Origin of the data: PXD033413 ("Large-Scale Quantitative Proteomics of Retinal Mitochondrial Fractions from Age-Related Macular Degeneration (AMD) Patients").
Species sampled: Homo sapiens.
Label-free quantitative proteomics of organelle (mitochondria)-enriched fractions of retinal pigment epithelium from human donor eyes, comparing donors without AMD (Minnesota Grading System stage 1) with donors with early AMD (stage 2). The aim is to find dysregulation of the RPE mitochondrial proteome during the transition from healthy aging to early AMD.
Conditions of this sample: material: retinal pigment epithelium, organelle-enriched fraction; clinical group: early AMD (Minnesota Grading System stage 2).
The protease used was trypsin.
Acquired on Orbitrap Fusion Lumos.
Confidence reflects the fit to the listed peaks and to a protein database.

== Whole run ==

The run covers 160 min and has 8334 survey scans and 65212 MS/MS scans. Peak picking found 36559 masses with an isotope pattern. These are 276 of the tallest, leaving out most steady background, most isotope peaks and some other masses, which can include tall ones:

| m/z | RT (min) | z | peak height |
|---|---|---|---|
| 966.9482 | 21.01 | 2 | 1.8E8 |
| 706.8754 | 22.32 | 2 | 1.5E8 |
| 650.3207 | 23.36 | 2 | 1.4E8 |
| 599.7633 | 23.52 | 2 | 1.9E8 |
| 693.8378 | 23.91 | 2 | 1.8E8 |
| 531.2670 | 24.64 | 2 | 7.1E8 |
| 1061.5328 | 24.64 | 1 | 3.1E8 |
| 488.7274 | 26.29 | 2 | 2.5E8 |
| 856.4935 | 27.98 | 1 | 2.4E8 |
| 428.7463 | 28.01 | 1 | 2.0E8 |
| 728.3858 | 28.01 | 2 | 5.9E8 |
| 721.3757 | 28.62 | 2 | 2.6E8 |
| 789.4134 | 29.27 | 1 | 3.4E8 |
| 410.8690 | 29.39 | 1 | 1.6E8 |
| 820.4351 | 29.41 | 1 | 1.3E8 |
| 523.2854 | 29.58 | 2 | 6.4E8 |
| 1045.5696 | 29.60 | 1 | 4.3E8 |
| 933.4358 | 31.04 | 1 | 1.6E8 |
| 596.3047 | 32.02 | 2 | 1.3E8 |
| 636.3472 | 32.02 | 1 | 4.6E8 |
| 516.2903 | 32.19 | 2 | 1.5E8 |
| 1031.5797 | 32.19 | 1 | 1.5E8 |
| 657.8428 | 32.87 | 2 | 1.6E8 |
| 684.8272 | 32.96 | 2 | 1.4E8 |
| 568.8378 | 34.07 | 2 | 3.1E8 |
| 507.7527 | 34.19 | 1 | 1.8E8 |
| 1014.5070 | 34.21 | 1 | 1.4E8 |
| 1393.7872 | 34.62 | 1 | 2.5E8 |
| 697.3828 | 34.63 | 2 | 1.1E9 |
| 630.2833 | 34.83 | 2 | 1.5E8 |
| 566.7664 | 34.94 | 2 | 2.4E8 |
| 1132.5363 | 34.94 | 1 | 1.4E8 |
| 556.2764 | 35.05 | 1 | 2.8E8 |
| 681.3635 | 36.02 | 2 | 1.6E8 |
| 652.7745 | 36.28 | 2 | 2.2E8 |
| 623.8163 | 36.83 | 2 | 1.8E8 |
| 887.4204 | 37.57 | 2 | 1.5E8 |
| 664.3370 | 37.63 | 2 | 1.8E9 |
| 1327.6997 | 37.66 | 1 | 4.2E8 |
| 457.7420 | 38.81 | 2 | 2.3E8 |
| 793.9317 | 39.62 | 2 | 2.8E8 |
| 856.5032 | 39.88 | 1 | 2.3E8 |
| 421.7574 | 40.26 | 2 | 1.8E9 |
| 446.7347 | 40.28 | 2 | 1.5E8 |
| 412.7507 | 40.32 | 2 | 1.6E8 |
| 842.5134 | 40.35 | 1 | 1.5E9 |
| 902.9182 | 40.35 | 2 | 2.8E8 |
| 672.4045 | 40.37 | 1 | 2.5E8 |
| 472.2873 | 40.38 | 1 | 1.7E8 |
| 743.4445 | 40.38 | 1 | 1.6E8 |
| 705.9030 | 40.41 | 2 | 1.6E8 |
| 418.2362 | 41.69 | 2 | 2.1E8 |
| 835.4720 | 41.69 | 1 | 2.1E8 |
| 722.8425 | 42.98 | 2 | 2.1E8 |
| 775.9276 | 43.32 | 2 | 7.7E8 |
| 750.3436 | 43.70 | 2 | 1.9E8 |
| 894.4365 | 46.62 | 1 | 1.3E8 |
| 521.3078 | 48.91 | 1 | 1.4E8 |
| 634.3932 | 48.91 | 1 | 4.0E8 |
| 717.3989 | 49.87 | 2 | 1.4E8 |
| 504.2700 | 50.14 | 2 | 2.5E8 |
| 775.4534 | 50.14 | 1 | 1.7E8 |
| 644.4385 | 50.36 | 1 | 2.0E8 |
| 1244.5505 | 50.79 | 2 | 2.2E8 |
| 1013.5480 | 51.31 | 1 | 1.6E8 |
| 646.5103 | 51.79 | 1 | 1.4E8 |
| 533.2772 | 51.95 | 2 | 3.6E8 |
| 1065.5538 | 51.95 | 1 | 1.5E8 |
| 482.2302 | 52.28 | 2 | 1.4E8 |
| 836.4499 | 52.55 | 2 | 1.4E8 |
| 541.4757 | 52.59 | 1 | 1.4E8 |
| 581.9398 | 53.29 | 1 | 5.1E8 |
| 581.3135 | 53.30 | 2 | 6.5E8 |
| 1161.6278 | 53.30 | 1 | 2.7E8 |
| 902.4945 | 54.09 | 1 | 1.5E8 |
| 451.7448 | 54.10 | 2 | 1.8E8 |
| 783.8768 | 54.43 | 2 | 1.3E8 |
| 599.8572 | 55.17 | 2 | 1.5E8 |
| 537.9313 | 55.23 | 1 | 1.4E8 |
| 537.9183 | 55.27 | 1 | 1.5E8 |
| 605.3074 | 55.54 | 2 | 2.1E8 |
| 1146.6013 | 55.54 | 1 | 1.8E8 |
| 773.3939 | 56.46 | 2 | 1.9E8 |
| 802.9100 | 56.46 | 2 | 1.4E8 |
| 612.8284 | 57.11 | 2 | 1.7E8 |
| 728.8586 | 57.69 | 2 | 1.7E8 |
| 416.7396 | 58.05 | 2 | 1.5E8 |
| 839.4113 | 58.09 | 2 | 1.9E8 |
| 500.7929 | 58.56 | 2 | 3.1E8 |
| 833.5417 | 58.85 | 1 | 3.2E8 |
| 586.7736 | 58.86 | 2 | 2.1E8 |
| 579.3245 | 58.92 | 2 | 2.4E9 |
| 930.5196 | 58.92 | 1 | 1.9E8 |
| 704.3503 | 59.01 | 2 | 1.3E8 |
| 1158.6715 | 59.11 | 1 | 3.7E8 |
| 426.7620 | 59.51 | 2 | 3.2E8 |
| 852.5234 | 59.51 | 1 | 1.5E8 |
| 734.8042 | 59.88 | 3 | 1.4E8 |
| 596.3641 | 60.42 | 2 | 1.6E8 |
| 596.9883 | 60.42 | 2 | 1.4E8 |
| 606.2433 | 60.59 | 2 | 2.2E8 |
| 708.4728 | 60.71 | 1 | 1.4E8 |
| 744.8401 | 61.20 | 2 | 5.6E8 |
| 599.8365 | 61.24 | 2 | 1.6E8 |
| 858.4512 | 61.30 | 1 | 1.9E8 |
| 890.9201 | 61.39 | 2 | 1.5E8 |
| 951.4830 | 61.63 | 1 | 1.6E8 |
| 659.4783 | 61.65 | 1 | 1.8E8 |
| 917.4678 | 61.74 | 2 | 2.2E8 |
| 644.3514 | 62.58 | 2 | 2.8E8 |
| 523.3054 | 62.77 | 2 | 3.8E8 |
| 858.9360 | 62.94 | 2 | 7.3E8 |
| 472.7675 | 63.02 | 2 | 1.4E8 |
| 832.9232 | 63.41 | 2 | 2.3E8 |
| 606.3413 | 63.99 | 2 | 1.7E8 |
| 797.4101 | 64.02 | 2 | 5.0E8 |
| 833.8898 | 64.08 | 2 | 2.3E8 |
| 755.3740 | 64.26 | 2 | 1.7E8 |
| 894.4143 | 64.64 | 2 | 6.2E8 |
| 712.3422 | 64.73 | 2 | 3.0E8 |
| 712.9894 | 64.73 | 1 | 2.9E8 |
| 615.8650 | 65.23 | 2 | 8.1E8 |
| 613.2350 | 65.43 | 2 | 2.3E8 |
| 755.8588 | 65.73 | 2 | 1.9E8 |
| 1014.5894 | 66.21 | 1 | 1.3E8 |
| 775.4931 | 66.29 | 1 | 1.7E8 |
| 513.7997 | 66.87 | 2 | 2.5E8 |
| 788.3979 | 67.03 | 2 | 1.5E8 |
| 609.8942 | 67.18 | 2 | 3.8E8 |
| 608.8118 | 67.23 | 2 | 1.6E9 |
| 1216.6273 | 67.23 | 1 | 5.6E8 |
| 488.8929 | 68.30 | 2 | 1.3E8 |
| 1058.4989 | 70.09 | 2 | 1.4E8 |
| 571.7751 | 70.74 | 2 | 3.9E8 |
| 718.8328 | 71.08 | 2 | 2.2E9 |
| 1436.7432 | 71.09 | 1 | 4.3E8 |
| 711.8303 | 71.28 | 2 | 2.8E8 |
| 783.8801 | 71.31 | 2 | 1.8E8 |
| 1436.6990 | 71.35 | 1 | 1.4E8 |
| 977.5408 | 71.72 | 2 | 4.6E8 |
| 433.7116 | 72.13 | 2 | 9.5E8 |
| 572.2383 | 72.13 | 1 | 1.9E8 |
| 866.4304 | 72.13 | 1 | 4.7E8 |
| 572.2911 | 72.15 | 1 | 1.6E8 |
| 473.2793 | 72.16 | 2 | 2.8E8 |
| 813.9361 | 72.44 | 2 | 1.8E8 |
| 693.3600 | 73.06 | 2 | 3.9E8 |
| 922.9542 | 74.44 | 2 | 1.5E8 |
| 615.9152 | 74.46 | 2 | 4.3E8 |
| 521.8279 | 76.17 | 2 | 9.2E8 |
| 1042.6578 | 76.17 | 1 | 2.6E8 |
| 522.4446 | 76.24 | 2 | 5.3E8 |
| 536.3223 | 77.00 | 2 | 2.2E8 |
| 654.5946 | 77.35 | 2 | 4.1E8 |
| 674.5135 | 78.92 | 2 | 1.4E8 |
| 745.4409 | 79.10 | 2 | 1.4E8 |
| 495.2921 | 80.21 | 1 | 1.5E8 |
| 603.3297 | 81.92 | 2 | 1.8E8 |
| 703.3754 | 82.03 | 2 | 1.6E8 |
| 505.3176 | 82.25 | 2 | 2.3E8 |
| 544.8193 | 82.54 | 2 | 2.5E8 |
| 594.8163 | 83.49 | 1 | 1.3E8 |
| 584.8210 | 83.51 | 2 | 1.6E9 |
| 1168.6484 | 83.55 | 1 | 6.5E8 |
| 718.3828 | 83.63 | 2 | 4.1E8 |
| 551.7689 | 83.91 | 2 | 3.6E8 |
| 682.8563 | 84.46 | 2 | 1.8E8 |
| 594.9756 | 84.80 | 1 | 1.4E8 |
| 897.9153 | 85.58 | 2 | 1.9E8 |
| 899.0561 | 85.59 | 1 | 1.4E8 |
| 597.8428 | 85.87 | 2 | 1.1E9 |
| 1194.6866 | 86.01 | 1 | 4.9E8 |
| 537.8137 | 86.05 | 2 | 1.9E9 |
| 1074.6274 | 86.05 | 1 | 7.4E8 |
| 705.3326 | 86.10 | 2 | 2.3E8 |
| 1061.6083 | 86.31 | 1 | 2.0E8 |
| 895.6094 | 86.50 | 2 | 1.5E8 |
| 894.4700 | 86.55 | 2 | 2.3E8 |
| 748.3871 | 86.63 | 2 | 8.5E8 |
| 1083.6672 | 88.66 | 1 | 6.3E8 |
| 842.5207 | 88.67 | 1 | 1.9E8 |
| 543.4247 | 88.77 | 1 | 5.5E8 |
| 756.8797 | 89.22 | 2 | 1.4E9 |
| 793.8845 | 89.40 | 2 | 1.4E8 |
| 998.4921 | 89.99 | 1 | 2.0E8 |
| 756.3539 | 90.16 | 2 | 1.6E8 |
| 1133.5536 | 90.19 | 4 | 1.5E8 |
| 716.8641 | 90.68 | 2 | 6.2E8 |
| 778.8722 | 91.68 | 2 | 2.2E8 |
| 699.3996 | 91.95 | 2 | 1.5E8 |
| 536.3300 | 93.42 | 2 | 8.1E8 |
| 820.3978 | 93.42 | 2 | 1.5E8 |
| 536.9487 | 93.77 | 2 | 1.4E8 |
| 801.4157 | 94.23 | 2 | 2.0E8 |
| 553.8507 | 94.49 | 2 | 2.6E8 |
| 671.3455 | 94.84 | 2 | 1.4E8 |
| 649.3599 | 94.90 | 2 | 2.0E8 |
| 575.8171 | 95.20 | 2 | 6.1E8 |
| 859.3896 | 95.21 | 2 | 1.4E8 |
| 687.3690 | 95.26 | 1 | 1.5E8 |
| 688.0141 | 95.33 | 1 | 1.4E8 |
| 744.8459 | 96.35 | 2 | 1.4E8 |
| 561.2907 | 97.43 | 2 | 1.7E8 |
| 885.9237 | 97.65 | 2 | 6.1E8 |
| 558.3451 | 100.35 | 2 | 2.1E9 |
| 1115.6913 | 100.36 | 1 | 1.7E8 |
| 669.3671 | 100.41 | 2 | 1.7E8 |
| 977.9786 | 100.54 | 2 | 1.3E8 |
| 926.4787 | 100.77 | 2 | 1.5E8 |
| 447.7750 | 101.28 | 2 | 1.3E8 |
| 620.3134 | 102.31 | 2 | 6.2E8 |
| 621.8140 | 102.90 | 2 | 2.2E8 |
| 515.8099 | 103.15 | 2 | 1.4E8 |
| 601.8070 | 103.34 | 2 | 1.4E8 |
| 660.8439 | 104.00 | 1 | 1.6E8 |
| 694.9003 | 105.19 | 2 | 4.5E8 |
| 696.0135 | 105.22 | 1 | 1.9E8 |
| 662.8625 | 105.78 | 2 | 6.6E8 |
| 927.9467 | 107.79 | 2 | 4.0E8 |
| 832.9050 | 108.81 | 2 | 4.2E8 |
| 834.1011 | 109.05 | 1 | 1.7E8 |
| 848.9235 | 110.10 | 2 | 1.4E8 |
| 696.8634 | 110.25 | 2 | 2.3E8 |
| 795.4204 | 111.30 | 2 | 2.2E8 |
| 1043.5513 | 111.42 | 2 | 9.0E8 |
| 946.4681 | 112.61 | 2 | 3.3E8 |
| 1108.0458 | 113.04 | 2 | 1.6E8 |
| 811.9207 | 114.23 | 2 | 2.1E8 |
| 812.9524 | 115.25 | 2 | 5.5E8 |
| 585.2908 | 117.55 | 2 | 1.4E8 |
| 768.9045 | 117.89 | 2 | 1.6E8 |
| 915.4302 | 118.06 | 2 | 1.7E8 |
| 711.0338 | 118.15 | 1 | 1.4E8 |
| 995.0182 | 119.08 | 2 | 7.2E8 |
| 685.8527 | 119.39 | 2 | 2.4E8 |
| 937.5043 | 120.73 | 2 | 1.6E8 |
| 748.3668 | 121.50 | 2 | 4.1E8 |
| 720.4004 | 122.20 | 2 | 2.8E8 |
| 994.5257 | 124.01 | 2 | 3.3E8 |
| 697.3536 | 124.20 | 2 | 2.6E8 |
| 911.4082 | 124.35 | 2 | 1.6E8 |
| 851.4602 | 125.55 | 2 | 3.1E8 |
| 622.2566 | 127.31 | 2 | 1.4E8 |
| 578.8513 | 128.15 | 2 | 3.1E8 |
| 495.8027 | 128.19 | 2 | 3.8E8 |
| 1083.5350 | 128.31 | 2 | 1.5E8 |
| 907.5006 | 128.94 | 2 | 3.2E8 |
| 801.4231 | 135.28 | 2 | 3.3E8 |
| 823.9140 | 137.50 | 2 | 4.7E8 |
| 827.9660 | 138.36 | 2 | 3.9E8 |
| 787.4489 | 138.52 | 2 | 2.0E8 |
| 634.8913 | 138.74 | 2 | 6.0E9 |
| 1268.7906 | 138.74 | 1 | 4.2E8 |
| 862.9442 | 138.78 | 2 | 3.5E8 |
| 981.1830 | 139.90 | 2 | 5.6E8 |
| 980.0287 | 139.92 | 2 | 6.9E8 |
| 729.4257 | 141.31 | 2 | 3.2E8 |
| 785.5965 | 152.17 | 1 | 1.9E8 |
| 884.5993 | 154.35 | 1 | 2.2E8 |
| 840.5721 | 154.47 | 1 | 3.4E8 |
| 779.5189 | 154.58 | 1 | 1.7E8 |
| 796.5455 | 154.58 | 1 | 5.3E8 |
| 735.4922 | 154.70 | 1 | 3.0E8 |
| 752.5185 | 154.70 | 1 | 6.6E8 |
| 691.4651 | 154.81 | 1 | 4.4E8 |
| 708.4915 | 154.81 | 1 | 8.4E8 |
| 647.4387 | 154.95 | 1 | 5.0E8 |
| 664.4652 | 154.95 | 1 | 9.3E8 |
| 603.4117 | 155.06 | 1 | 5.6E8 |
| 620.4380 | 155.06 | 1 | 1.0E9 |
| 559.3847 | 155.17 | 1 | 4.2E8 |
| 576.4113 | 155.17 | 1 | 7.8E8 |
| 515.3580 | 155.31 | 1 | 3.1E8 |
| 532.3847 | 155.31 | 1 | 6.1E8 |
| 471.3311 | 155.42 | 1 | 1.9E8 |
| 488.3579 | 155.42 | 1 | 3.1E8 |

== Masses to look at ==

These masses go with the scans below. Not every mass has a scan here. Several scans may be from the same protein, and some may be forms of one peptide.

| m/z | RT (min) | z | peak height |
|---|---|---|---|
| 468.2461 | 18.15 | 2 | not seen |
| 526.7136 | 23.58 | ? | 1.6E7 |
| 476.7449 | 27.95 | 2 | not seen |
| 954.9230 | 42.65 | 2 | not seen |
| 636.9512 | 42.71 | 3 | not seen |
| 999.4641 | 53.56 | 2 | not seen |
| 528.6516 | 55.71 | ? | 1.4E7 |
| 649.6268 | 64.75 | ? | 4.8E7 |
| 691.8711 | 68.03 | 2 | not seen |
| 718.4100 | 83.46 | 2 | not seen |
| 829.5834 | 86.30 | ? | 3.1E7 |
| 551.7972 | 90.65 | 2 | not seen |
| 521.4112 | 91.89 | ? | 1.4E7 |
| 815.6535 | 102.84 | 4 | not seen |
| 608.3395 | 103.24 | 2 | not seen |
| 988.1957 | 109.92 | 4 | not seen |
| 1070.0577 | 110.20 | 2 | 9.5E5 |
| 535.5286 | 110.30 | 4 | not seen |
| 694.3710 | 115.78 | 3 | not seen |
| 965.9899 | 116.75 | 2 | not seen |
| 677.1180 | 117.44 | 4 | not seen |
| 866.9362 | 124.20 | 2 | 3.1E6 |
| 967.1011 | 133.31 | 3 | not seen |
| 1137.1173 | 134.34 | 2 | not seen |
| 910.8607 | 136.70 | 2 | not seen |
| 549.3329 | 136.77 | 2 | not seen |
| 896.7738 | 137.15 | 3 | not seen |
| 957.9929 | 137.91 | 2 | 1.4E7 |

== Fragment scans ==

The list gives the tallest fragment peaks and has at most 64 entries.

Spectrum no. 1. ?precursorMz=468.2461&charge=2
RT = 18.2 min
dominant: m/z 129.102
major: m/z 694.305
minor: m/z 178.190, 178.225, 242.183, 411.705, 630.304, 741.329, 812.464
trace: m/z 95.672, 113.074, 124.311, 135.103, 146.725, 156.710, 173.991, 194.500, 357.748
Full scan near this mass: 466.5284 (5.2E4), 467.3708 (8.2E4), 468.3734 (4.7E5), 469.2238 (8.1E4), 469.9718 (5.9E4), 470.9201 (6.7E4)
Assignments: 694.305: y6 | 242.183: b2
Best hit: KLTEAM(+15.99)NL (prob. 60%)
Source protein: Isoform 2 of Epsilon-sarcoglycan (SGCE, O43556-3), if the peptide is right

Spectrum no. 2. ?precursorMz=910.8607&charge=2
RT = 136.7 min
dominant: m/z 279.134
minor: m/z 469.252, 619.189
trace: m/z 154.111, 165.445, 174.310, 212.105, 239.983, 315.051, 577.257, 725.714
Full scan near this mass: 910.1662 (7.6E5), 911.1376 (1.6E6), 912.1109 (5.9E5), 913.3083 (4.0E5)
Assignments: 279.134: y2 | 577.257: y5 | 619.189: b5-H2O | 212.105: int(NP)
Best hit: EC(+57.02)TMDLSEFMNPSPY (prob. 60%)
Source protein: H(+)/Cl(-) exchange transporter 7 (CLCN7, P51798), if the peptide is right

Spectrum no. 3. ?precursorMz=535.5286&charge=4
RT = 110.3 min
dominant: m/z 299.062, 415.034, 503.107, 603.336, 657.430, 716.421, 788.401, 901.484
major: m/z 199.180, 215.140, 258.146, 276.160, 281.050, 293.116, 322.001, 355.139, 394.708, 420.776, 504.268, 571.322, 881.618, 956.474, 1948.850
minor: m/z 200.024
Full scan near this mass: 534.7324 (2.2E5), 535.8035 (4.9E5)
Assignments: 276.160: y2 | 504.268: y4 | 603.336: y5 | 716.421: y6 | 788.401: b7 | 394.708: b7^2 | 901.484: b8 | 258.146: y2-H2O | 293.116: int(YE)
Best hit: HHISIAEIYETELVDIEK (prob. 90%)
Source protein: Alpha-soluble NSF attachment protein (NAPA, P54920)

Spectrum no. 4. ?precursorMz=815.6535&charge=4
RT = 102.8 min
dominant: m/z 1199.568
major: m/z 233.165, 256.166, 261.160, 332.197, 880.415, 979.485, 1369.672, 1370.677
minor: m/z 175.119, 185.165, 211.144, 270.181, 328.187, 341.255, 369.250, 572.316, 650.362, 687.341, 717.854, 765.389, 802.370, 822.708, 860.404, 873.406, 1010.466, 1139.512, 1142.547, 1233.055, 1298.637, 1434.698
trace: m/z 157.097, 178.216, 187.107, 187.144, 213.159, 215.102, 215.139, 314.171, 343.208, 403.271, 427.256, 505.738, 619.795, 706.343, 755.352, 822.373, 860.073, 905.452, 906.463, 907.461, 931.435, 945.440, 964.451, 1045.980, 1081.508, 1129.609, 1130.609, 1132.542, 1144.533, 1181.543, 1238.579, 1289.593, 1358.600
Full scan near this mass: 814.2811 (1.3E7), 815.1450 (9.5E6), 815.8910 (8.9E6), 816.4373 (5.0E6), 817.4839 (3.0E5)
Assignments: 175.119: y1 | 343.208: y3 | 572.316: y5 | 687.341: y6 | 802.370: y7 | 873.406: y8 | 1010.466: y9 | 505.738: y9^2 | 1139.512: y10 | 1238.579: y11 | 619.795: y11^2 | 1434.698: y13 | 717.854: y13^2 | 945.440: y17^2 | 1045.980: y19^2 | 1081.508: y20^2 | 1233.055: y23^2 | 822.373: y23^3 | 1289.593: y24^2 | 860.073: y24^3 | 931.435: y26^3 | 964.451: y27^3 | 157.097: b2 | 256.166: b3 | 369.250: b4 | 341.255: a4 | 270.181: int(GVI) | 314.171: int(VDV) | 328.187: int(IVD) | 427.256: int(VIVD) | 822.708: y23^3 isotope | 860.404: y24^3 isotope
Best hit: VGVIVDVLSDTASNHNGFPVVEHADDTQPAR (prob. 99%)
Source protein: H(+)/Cl(-) exchange transporter 7 (CLCN7, P51798)

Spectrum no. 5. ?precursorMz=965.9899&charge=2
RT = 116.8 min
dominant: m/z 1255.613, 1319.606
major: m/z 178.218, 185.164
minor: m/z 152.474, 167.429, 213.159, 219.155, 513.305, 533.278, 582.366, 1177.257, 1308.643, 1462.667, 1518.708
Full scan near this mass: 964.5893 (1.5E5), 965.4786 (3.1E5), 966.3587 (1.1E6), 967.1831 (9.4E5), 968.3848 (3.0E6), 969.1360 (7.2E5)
Assignments: 1319.606: y11 | 1518.708: y14 | 213.159: b2 | 1255.613: y11-CH4SO | 185.164: a2
Best hit: VIVTGAAPMSTSVM(+15.99)TFFR (prob. 30%) / VIVTGAAPM(+15.99)STSVMTFFR (prob. 25%)
Source protein: Long-chain-fatty-acid--CoA ligase 5 (ACSL5, Q9ULC5), if the peptide is right

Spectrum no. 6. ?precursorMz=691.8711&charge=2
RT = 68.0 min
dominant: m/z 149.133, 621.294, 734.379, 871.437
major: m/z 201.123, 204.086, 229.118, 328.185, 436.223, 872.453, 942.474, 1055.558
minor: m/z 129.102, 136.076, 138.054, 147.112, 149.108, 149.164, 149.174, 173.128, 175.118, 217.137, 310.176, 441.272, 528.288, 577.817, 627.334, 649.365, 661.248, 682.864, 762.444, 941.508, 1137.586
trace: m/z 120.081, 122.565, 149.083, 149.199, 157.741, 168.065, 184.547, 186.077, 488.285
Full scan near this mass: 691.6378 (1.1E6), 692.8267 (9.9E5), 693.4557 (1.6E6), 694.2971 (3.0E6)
Assignments: 175.118: y1 | 621.294: y7 | 734.379: y8 | 871.437: y9 | 436.223: y9^2 | 942.474: y10 | 1055.558: y11 | 528.288: y11^2 | 577.817: y12^2 | 229.118: b2 | 328.185: b3 | 441.272: b4 | 649.365: b6 | 762.444: b7 | 310.176: b3-H2O | 201.123: a2 | 682.864: precursor-H2O^2
Best hit: EVVLAHLGGGSTSR (prob. 99%)
Source protein: Dolichyl-diphosphooligosaccharide--protein glycosyltransferase subunit 1 (RPN1, P04843)

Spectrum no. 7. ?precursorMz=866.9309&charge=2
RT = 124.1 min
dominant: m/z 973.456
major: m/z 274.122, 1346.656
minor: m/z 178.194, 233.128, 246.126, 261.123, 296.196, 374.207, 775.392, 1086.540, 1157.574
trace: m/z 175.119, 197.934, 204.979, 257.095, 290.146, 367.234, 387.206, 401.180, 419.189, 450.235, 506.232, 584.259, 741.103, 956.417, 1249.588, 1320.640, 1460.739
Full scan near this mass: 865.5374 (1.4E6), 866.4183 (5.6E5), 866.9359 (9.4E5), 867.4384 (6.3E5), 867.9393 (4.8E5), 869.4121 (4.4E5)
Assignments: 175.119: y1 | 290.146: y2 | 419.189: y3 | 973.456: y8 | 1086.540: y9 | 1346.656: y11 | 274.122: b2 | 387.206: b3 | 401.180: y3-H2O | 246.126: a2 | 233.128: int(PY-CO) | 261.123: int(PY) | 374.207: int(LPY)
Best hit: LC(+57.02)LPYIPQLTDEDR (prob. 99%)
Source protein: Protein EFR3 homolog B (EFR3B, Q9Y2G0)

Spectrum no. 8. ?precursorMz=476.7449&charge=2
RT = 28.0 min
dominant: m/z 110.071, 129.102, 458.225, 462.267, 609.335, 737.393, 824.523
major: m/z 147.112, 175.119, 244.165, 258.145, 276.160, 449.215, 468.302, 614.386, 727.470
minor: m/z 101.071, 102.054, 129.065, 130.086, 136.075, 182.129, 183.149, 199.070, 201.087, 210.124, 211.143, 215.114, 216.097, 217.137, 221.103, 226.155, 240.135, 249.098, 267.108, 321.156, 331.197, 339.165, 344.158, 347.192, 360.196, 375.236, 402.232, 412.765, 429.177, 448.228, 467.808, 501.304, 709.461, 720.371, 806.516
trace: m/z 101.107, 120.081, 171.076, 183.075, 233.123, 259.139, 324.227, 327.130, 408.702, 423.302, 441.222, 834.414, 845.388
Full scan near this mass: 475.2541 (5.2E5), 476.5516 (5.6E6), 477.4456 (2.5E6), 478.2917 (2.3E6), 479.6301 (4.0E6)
Assignments: 175.119: y1 | 375.236: y3 | 462.267: y4 | 609.335: y5 | 737.393: y6 | 216.097: b2 | 344.158: b3 | 259.139: y2-NH3 | 720.371: y6-NH3 | 360.196: y6-H2O^2 | 834.414: y7-NH3 | 199.070: b2-NH3 | 327.130: b3-NH3 | 101.071: Imm-Q | 120.081: Imm-F
Best hit: TNQFSVTR (prob. 99%)
Source protein: Endoplasmic reticulum-Golgi intermediate compartment protein 3 (ERGIC3, Q9Y282)

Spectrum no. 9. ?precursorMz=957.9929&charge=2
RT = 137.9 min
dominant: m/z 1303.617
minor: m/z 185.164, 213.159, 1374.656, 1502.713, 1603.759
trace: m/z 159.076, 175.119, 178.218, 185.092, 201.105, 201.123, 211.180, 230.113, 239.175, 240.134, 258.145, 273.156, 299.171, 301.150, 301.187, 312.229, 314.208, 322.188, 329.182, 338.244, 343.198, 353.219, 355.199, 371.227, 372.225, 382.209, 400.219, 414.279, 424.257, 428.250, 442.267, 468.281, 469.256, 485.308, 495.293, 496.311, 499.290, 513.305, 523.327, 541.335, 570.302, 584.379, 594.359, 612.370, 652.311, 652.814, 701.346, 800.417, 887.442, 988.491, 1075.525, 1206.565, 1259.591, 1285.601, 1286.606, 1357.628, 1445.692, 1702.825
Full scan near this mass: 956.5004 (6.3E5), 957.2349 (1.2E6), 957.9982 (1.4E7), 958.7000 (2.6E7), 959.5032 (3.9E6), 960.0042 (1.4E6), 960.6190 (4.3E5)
Assignments: 175.119: y1 | 322.188: y2 | 469.256: y3 | 570.302: y4 | 701.346: y5 | 800.417: y6 | 887.442: y7 | 988.491: y8 | 1075.525: y9 | 1206.565: y10 | 1303.617: y11 | 652.311: y11^2 | 1374.656: y12 | 1445.692: y13 | 1502.713: y14 | 1603.759: y15 | 1702.825: y16 | 213.159: b2 | 312.229: b3 | 541.335: b6 | 612.370: b7 | 1285.601: y11-H2O | 1357.628: y12-NH3 | 523.327: b6-H2O | 594.359: b7-H2O | 185.164: a2 | 584.379: a7 | 159.076: int(TG) | 201.123: int(VT) | 230.113: int(TGA) | 240.134: int(AAP) | 258.145: int(VTG) | 301.150: int(TGAA) | 314.208: int(IVT) | 329.182: int(VTGA) | 371.227: int(IVTG) | 652.814: y11^2 isotope | 1286.606: y11-H2O isotope
Best hit: VIVTGAAPMSTSVMTFFR (prob. 99%)
Source protein: Long-chain-fatty-acid--CoA ligase 5 (ACSL5, Q9ULC5)

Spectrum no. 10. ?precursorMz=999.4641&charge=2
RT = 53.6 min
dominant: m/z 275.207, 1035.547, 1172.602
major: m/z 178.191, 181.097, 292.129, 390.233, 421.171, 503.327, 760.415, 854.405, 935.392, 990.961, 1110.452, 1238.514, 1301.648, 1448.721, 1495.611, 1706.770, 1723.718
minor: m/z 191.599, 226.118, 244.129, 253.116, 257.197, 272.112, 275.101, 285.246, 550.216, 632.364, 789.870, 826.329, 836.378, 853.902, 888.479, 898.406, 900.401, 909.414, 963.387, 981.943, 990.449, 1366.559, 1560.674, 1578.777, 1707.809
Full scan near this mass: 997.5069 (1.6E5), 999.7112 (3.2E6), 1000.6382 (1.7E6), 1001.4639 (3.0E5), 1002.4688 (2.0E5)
Assignments: 275.207: y2 | 390.233: y3 | 503.327: y4 | 632.364: y5 | 760.415: y6 | 888.479: y7 | 1035.547: y8 | 1172.602: y9 | 1301.648: y10 | 1448.721: y11 | 853.902: y13^2 | 292.129: b2 | 421.171: b3 | 550.216: b4 | 826.329: b6 | 963.387: b7 | 1110.452: b8 | 1238.514: b9 | 1366.559: b10 | 1495.611: b11 | 1723.718: b13 | 257.197: y2-H2O | 909.414: y14-NH3^2 | 275.101: b2-NH3 | 935.392: a7 | 990.449: precursor-H2O^2 | 990.961: precursor-NH3^2 | 244.129: int(DK) | 854.405: y13^2 isotope
Best hit: YQEEFEHFQQELDKK (prob. 99%)
Source protein: Protein ERGIC-53 (LMAN1, P49257)

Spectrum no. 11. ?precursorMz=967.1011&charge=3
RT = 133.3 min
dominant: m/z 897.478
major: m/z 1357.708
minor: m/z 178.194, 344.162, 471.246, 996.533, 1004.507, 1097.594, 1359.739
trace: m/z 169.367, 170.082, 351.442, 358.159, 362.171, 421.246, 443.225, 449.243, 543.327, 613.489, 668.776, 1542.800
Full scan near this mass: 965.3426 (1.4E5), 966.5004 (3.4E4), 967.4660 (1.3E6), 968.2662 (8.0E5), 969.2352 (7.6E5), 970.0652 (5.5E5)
Assignments: 543.327: y5 | 897.478: y8 | 449.243: y8^2 | 1097.594: y10 | 1357.708: y12 | 344.162: int(PYT-H2O) | 362.171: int(PYT)
Best hit: EC(+57.02)TMDLSEFMNPSPYTVPQEASLPR (prob. 60%)
Source protein: H(+)/Cl(-) exchange transporter 7 (CLCN7, P51798), if the peptide is right

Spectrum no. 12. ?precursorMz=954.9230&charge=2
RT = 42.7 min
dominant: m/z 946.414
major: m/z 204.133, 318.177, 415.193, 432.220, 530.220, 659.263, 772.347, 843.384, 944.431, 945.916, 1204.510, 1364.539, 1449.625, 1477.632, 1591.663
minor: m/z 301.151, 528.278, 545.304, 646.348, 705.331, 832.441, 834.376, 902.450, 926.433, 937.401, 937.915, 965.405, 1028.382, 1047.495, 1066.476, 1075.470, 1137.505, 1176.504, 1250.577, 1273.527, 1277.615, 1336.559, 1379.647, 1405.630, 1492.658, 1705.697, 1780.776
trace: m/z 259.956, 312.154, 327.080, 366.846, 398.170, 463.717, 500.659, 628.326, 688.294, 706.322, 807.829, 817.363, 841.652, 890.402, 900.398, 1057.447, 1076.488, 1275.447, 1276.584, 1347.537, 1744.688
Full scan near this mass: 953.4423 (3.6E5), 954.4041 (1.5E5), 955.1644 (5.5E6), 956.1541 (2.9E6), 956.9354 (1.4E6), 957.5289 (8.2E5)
Assignments: 204.133: y2 | 318.177: y3 | 432.220: y4 | 545.304: y5 | 705.331: y6 | 834.376: y7 | 965.405: y8 | 1066.476: y9 | 1137.505: y10 | 1250.577: y11 | 1379.647: y12 | 890.402: y15^2 | 415.193: b3 | 530.220: b4 | 659.263: b5 | 772.347: b6 | 843.384: b7 | 944.431: b8 | 1075.470: b9 | 1204.510: b10 | 1364.539: b11 | 1477.632: b12 | 1591.663: b13 | 1705.697: b14 | 301.151: y3-NH3 | 528.278: y5-NH3 | 398.170: b3-NH3 | 926.433: b8-H2O | 463.717: b8-H2O^2 | 1057.447: b9-H2O | 1449.625: a12 | 945.916: precursor-H2O^2 | 946.414: precursor-NH3^2
Best hit: EREDEIATMEC(+57.02)INNGK (prob. 99%)
Source protein: 4-trimethylaminobutyraldehyde dehydrogenase (ALDH9A1, P49189)

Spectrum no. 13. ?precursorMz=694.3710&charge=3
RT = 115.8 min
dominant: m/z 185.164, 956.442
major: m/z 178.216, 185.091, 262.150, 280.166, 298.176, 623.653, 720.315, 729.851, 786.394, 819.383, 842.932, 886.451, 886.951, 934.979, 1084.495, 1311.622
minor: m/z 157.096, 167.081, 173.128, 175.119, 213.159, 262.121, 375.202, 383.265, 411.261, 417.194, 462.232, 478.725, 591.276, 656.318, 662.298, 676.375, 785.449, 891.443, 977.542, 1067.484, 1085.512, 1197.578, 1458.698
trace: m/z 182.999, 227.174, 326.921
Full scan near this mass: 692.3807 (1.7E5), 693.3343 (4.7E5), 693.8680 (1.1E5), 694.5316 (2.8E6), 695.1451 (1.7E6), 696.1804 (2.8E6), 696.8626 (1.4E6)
Assignments: 175.119: y1 | 262.150: y2 | 462.232: y4 | 591.276: y5 | 720.315: y6 | 819.383: y7 | 956.442: y8 | 478.725: y8^2 | 1084.495: y9 | 1197.578: y10 | 1311.622: y11 | 656.318: y11^2 | 1458.698: y12 | 729.851: y12^2 | 786.394: y13^2 | 842.932: y14^2 | 886.451: y15^2 | 934.979: y16^2 | 623.653: y16^3 | 213.159: b2 | 1067.484: y9-NH3 | 185.164: a2 | 157.096: int(PS-CO) | 167.081: int(PS-H2O) | 185.091: int(PS) | 227.174: int(LL) | 280.166: int(PSL-H2O) | 298.176: int(PSL) | 375.202: int(LFN) | 411.261: int(PSLL) | 886.951: y15^2 isotope
Best hit: IVPSLLFNLQHVEEAESR (prob. 99%)
Source protein: Protein EFR3 homolog B (EFR3B, Q9Y2G0)

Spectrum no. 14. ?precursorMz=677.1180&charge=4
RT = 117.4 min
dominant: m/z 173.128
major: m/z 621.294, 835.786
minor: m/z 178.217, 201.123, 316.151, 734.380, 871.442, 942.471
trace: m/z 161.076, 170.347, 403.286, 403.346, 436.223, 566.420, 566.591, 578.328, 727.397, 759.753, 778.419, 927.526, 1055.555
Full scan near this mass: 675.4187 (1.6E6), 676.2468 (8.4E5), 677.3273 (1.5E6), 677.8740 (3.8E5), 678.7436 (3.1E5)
Compared with scan 6, the neutral mass is about 1322.72 Da heavier. Shared peaks include scan 6's y7, y8, y9, y9^2, y10 and y11.
Assignments: 621.294: y7 | 734.380: y8 | 871.442: y9 | 436.223: y9^2 | 942.471: y10 | 1055.555: y11 | 727.397: y15^2 | 759.753: y23^3 | 835.786: y25^3 | 201.123: b2 | 316.151: b3 | 173.128: a2
Best hit: TVDLSSHLAKVTAEVVLAHLGGGSTSR (prob. 90%)
Source protein: Dolichyl-diphosphooligosaccharide--protein glycosyltransferase subunit 1 (RPN1, P04843)

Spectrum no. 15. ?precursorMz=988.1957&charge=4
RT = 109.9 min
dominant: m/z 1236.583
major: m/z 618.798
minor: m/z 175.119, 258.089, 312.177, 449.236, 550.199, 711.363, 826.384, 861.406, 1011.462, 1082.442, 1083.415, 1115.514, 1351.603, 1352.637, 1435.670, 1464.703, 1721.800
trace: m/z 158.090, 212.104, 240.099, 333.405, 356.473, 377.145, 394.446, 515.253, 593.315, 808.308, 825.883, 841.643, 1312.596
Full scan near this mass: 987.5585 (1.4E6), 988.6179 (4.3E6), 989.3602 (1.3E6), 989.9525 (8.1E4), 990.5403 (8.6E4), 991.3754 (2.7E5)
Assignments: 175.119: y1 | 312.177: y2 | 449.236: y3 | 711.363: y5 | 826.384: y6 | 1011.462: y8 | 1236.583: y10 | 618.798: y10^2 | 1351.603: y11 | 1464.703: y12 | 825.883: y14^2 | 861.406: y15^2 | 1082.442: b9 | 1721.800: b15 | 158.090: y1-NH3 | 258.089: b3-H2O | 808.308: b7-H2O | 377.145: int(DFN)
Best hit: GSMYMQQQQPLLSTQDFNMAADIDPQNADVYHHR (prob. 90%)
Source protein: Mitochondrial import receptor subunit TOM70 (TOMM70, O94826)

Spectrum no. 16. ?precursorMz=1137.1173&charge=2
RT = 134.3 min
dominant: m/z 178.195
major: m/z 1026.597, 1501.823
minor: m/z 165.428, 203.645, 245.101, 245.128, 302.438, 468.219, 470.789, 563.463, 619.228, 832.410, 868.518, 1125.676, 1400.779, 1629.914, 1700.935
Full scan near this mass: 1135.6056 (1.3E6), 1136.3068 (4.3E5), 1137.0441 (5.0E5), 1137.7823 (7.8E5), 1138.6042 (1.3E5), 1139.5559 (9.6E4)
Assignments: 868.518: y8 | 1026.597: y10 | 1125.676: y11 | 1400.779: y14 | 1501.823: y15 | 1629.914: y17 | 1700.935: y18
Best hit: AVIGMTAGATGAFVGTPAEVALIR (prob. 90%)
Source protein: Mitochondrial 2-oxoglutarate/malate carrier protein (SLC25A11, Q02978)

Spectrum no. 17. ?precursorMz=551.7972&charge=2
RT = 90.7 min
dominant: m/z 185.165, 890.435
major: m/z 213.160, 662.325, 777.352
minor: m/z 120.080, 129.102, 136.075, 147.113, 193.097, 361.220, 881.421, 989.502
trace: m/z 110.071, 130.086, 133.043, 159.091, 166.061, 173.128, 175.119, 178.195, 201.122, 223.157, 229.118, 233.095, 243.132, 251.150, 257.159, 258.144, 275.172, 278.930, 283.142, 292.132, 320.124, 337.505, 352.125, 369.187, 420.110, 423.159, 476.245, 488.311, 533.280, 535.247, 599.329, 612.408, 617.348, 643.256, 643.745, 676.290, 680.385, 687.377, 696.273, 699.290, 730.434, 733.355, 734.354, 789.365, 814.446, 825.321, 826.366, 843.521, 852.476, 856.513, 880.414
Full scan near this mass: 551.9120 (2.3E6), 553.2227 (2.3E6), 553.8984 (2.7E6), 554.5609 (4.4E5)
Assignments: 175.119: y1 | 361.220: y3 | 476.245: y4 | 662.325: y5 | 777.352: y6 | 890.435: y7 | 989.502: y8 | 213.160: b2 | 257.159: y2-NH3 | 185.165: a2 | 201.122: int(LD-CO) | 229.118: int(LD) | 159.091: Imm-W
Best hit: LVLDWDSVR (prob. 99%)
Source protein: Rho GTPase-activating protein 17 (ARHGAP17, Q68EM7)

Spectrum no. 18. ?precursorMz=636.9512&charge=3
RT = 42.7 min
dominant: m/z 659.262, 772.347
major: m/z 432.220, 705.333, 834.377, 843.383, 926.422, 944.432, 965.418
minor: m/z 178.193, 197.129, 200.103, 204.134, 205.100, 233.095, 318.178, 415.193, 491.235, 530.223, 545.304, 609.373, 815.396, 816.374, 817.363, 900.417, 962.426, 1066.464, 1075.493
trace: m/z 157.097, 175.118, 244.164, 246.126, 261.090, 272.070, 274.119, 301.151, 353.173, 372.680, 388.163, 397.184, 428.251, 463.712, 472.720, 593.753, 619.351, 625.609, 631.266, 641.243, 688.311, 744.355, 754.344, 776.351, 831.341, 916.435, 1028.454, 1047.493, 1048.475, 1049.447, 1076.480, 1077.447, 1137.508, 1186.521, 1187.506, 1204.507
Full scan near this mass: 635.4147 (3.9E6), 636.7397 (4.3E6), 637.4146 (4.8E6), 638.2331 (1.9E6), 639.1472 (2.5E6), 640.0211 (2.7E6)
Same neutral mass as scan 12, in a different charge state and at about the same time. The peaks in common include scan 12's y3, y4, y5, y6, y7, y8, y9 and y10.
Assignments: 204.134: y2 | 318.178: y3 | 432.220: y4 | 545.304: y5 | 705.333: y6 | 353.173: y6^2 | 834.377: y7 | 965.418: y8 | 1066.464: y9 | 1137.508: y10 | 415.193: b3 | 530.223: b4 | 659.262: b5 | 772.347: b6 | 843.383: b7 | 944.432: b8 | 472.720: b8^2 | 1204.507: b10 | 301.151: y3-NH3 | 688.311: y6-NH3 | 816.374: y7-H2O | 1049.447: y9-NH3 | 397.184: b3-H2O | 926.422: b8-H2O | 463.712: b8-H2O^2 | 593.753: b10-H2O^2 | 631.266: a5 | 744.355: a6 | 916.435: a8 | 205.100: int(TM-CO) | 233.095: int(TM) | 261.090: int(ME) | 388.163: int(C(+57.02)IN)
Best hit: EREDEIATMEC(+57.02)INNGK (prob. 99%)
Source protein: 4-trimethylaminobutyraldehyde dehydrogenase (ALDH9A1, P49189)

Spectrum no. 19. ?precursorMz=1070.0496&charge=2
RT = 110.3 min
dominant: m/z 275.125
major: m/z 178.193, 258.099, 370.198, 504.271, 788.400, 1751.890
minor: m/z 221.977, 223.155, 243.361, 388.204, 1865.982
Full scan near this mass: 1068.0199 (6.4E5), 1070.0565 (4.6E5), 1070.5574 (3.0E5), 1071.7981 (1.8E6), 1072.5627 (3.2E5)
Assignments: 504.271: y4 | 1751.890: y15 | 275.125: b2 | 388.204: b3 | 788.400: b7 | 370.198: b3-H2O
Best hit: HHISIAEIYETELVDIEK (prob. 60%)
Source protein: Alpha-soluble NSF attachment protein (NAPA, P54920), if the peptide is right

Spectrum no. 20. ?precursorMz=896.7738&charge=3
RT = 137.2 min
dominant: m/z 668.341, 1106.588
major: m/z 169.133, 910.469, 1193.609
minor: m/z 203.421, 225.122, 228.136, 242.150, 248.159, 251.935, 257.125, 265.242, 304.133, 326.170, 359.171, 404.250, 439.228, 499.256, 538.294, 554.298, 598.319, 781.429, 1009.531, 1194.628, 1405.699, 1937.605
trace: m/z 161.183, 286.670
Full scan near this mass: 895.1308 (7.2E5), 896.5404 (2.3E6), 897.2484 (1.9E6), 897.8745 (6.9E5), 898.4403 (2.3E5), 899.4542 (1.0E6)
Assignments: 668.341: y6 | 781.429: y7 | 910.469: y8 | 1009.531: y9 | 1106.588: y10 | 1193.609: y11 | 242.150: b2 | 225.122: b2-NH3 | 228.136: int(IN) | 257.125: int(QAG) | 326.170: int(PVE) | 359.171: int(PFGG)
Best hit: LQAGTC(+57.02)FINNYNVSPVELPFGGYK (prob. 90%)
Source protein: 4-trimethylaminobutyraldehyde dehydrogenase (ALDH9A1, P49189)

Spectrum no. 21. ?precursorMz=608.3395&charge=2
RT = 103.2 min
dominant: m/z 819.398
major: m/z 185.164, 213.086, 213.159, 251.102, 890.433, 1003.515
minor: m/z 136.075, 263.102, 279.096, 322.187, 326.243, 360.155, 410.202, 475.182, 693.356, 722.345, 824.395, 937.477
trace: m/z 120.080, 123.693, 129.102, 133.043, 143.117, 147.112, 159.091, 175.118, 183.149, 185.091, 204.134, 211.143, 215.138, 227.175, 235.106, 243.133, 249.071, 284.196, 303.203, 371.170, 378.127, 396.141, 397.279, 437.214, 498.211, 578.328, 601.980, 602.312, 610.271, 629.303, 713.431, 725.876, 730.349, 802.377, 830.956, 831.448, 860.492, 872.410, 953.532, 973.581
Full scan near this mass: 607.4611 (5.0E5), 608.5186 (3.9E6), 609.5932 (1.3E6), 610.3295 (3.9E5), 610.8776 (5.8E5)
Assignments: 175.118: y1 | 322.187: y2 | 437.214: y3 | 722.345: y6 | 819.398: y7 | 410.202: y7^2 | 890.433: y8 | 1003.515: y9 | 213.159: b2 | 326.243: b3 | 397.279: b4 | 802.377: y7-NH3 | 185.164: a2 | 183.149: int(PL-CO) | 211.143: int(PL) | 227.175: int(LL) | 235.106: int(DF-CO) | 263.102: int(DF) | 378.127: int(DDF) | 120.080: Imm-F
Best hit: VLLAPLGDDFR (prob. 99%)
Source protein: Alpha-mannosidase 2 (MAN2A1, Q16706)

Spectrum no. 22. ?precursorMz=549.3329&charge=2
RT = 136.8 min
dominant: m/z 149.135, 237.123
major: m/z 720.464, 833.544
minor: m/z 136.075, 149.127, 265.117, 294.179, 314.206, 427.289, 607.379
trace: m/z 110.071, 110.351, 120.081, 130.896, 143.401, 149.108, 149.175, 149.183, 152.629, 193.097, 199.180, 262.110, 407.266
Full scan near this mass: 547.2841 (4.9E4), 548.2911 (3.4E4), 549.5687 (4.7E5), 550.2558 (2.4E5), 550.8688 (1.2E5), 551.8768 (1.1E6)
Assignments: 294.179: y2 | 407.266: y3 | 607.379: y5 | 720.464: y6 | 833.544: y7 | 265.117: b2 | 237.123: a2 | 314.206: int(IIS) | 427.289: int(IISI) | 120.081: Imm-F | 136.075: Imm-Y
Best hit: TYIISILFK (prob. 98%)
Source protein: Gap junction alpha-1 protein (GJA1, P17302) (or a close relative)

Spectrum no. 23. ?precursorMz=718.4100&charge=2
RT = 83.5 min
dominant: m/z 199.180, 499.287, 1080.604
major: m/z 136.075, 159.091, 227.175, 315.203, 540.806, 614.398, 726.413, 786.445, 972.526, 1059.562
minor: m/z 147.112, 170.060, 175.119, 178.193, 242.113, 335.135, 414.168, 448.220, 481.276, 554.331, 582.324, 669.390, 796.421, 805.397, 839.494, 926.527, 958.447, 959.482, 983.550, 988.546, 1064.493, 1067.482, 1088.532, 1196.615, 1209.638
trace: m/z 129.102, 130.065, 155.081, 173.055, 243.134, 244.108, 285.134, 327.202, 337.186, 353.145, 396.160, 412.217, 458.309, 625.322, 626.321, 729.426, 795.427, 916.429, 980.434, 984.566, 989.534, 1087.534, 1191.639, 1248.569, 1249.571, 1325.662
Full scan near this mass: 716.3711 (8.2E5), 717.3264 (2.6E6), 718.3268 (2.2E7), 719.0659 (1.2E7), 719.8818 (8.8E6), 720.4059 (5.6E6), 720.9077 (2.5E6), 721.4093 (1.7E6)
Assignments: 147.112: y1 | 315.203: y3 | 499.287: y5 | 669.390: y7 | 726.413: y8 | 839.494: y9 | 926.527: y10 | 983.550: y11 | 1080.604: y12 | 540.806: y12^2 | 1209.638: y13 | 227.175: b2 | 129.102: y1-H2O | 481.276: y5-H2O | 1191.639: y13-H2O | 199.180: a2 | 155.081: int(PG) | 242.113: int(PGS) | 243.134: int(LE) | 412.217: int(PGSLG)
Best hit: LLEPGSLGGIPSPAK (prob. 99%)
Source protein: Mitochondrial import inner membrane translocase subunit Tim22 (TIMM22, Q9Y584)

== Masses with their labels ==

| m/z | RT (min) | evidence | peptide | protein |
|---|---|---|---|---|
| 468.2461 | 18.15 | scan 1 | KLTEAM(+15.99)NL (uncertain) | SGCE, if the peptide is right |
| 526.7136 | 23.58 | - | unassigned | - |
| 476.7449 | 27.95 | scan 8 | TNQFSVTR | ERGIC3 |
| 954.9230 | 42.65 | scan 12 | EREDEIATMEC(+57.02)INNGK | ALDH9A1 |
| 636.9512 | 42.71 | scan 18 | EREDEIATMEC(+57.02)INNGK | ALDH9A1 |
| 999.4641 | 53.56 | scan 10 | YQEEFEHFQQELDKK | LMAN1 |
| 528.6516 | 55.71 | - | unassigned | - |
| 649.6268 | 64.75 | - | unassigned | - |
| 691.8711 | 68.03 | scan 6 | EVVLAHLGGGSTSR | RPN1 |
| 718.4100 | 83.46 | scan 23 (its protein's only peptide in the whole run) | LLEPGSLGGIPSPAK | TIMM22 (rests on one peptide) |
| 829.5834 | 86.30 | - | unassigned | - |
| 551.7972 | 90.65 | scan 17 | LVLDWDSVR | ARHGAP17 |
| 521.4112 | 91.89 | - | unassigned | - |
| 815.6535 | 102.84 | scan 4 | VGVIVDVLSDTASNHNGFPVVEHADDTQPAR | CLCN7 |
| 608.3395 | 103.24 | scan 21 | VLLAPLGDDFR | MAN2A1 |
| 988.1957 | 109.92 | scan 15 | GSMYMQQQQPLLSTQDFNMAADIDPQNADVYHHR | TOMM70 |
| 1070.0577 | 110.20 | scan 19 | HHISIAEIYETELVDIEK (uncertain) | NAPA, if the peptide is right |
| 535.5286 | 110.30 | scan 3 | HHISIAEIYETELVDIEK | NAPA |
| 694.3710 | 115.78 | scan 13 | IVPSLLFNLQHVEEAESR | EFR3B |
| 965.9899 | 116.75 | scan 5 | VIVTGAAPMSTSVM(+15.99)TFFR (only a guess) | ACSL5, if the peptide is right |
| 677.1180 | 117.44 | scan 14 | TVDLSSHLAKVTAEVVLAHLGGGSTSR | RPN1 |
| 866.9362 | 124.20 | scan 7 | LC(+57.02)LPYIPQLTDEDR | EFR3B |
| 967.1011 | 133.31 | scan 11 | EC(+57.02)TMDLSEFMNPSPYTVPQEASLPR (uncertain) | CLCN7, if the peptide is right |
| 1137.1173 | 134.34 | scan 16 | AVIGMTAGATGAFVGTPAEVALIR | SLC25A11 |
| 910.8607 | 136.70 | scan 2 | EC(+57.02)TMDLSEFMNPSPY (uncertain) | CLCN7, if the peptide is right |
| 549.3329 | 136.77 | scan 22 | TYIISILFK | GJA1 (or a close relative) |
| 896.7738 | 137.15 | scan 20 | LQAGTC(+57.02)FINNYNVSPVELPFGGYK | ALDH9A1 |
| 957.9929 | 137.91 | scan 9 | VIVTGAAPMSTSVMTFFR | ACSL5 |

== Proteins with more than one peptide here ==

- Scans 6 and 14: 2 peptides of Dolichyl-diphosphooligosaccharide--protein glycosyltransferase subunit 1 (RPN1, P04843). These scans cover residues 39-65 of its 607 residues.
- Scans 7 and 13: 2 peptides of Protein EFR3 homolog B (EFR3B, Q9Y2G0). These scans cover residues 196-213 and 674-687 of its 817 residues.
- Scans 12, 18 and 20: 2 peptides of 4-trimethylaminobutyraldehyde dehydrogenase (ALDH9A1, P49189). These scans cover residues 86-101 and 438-461 of its 494 residues.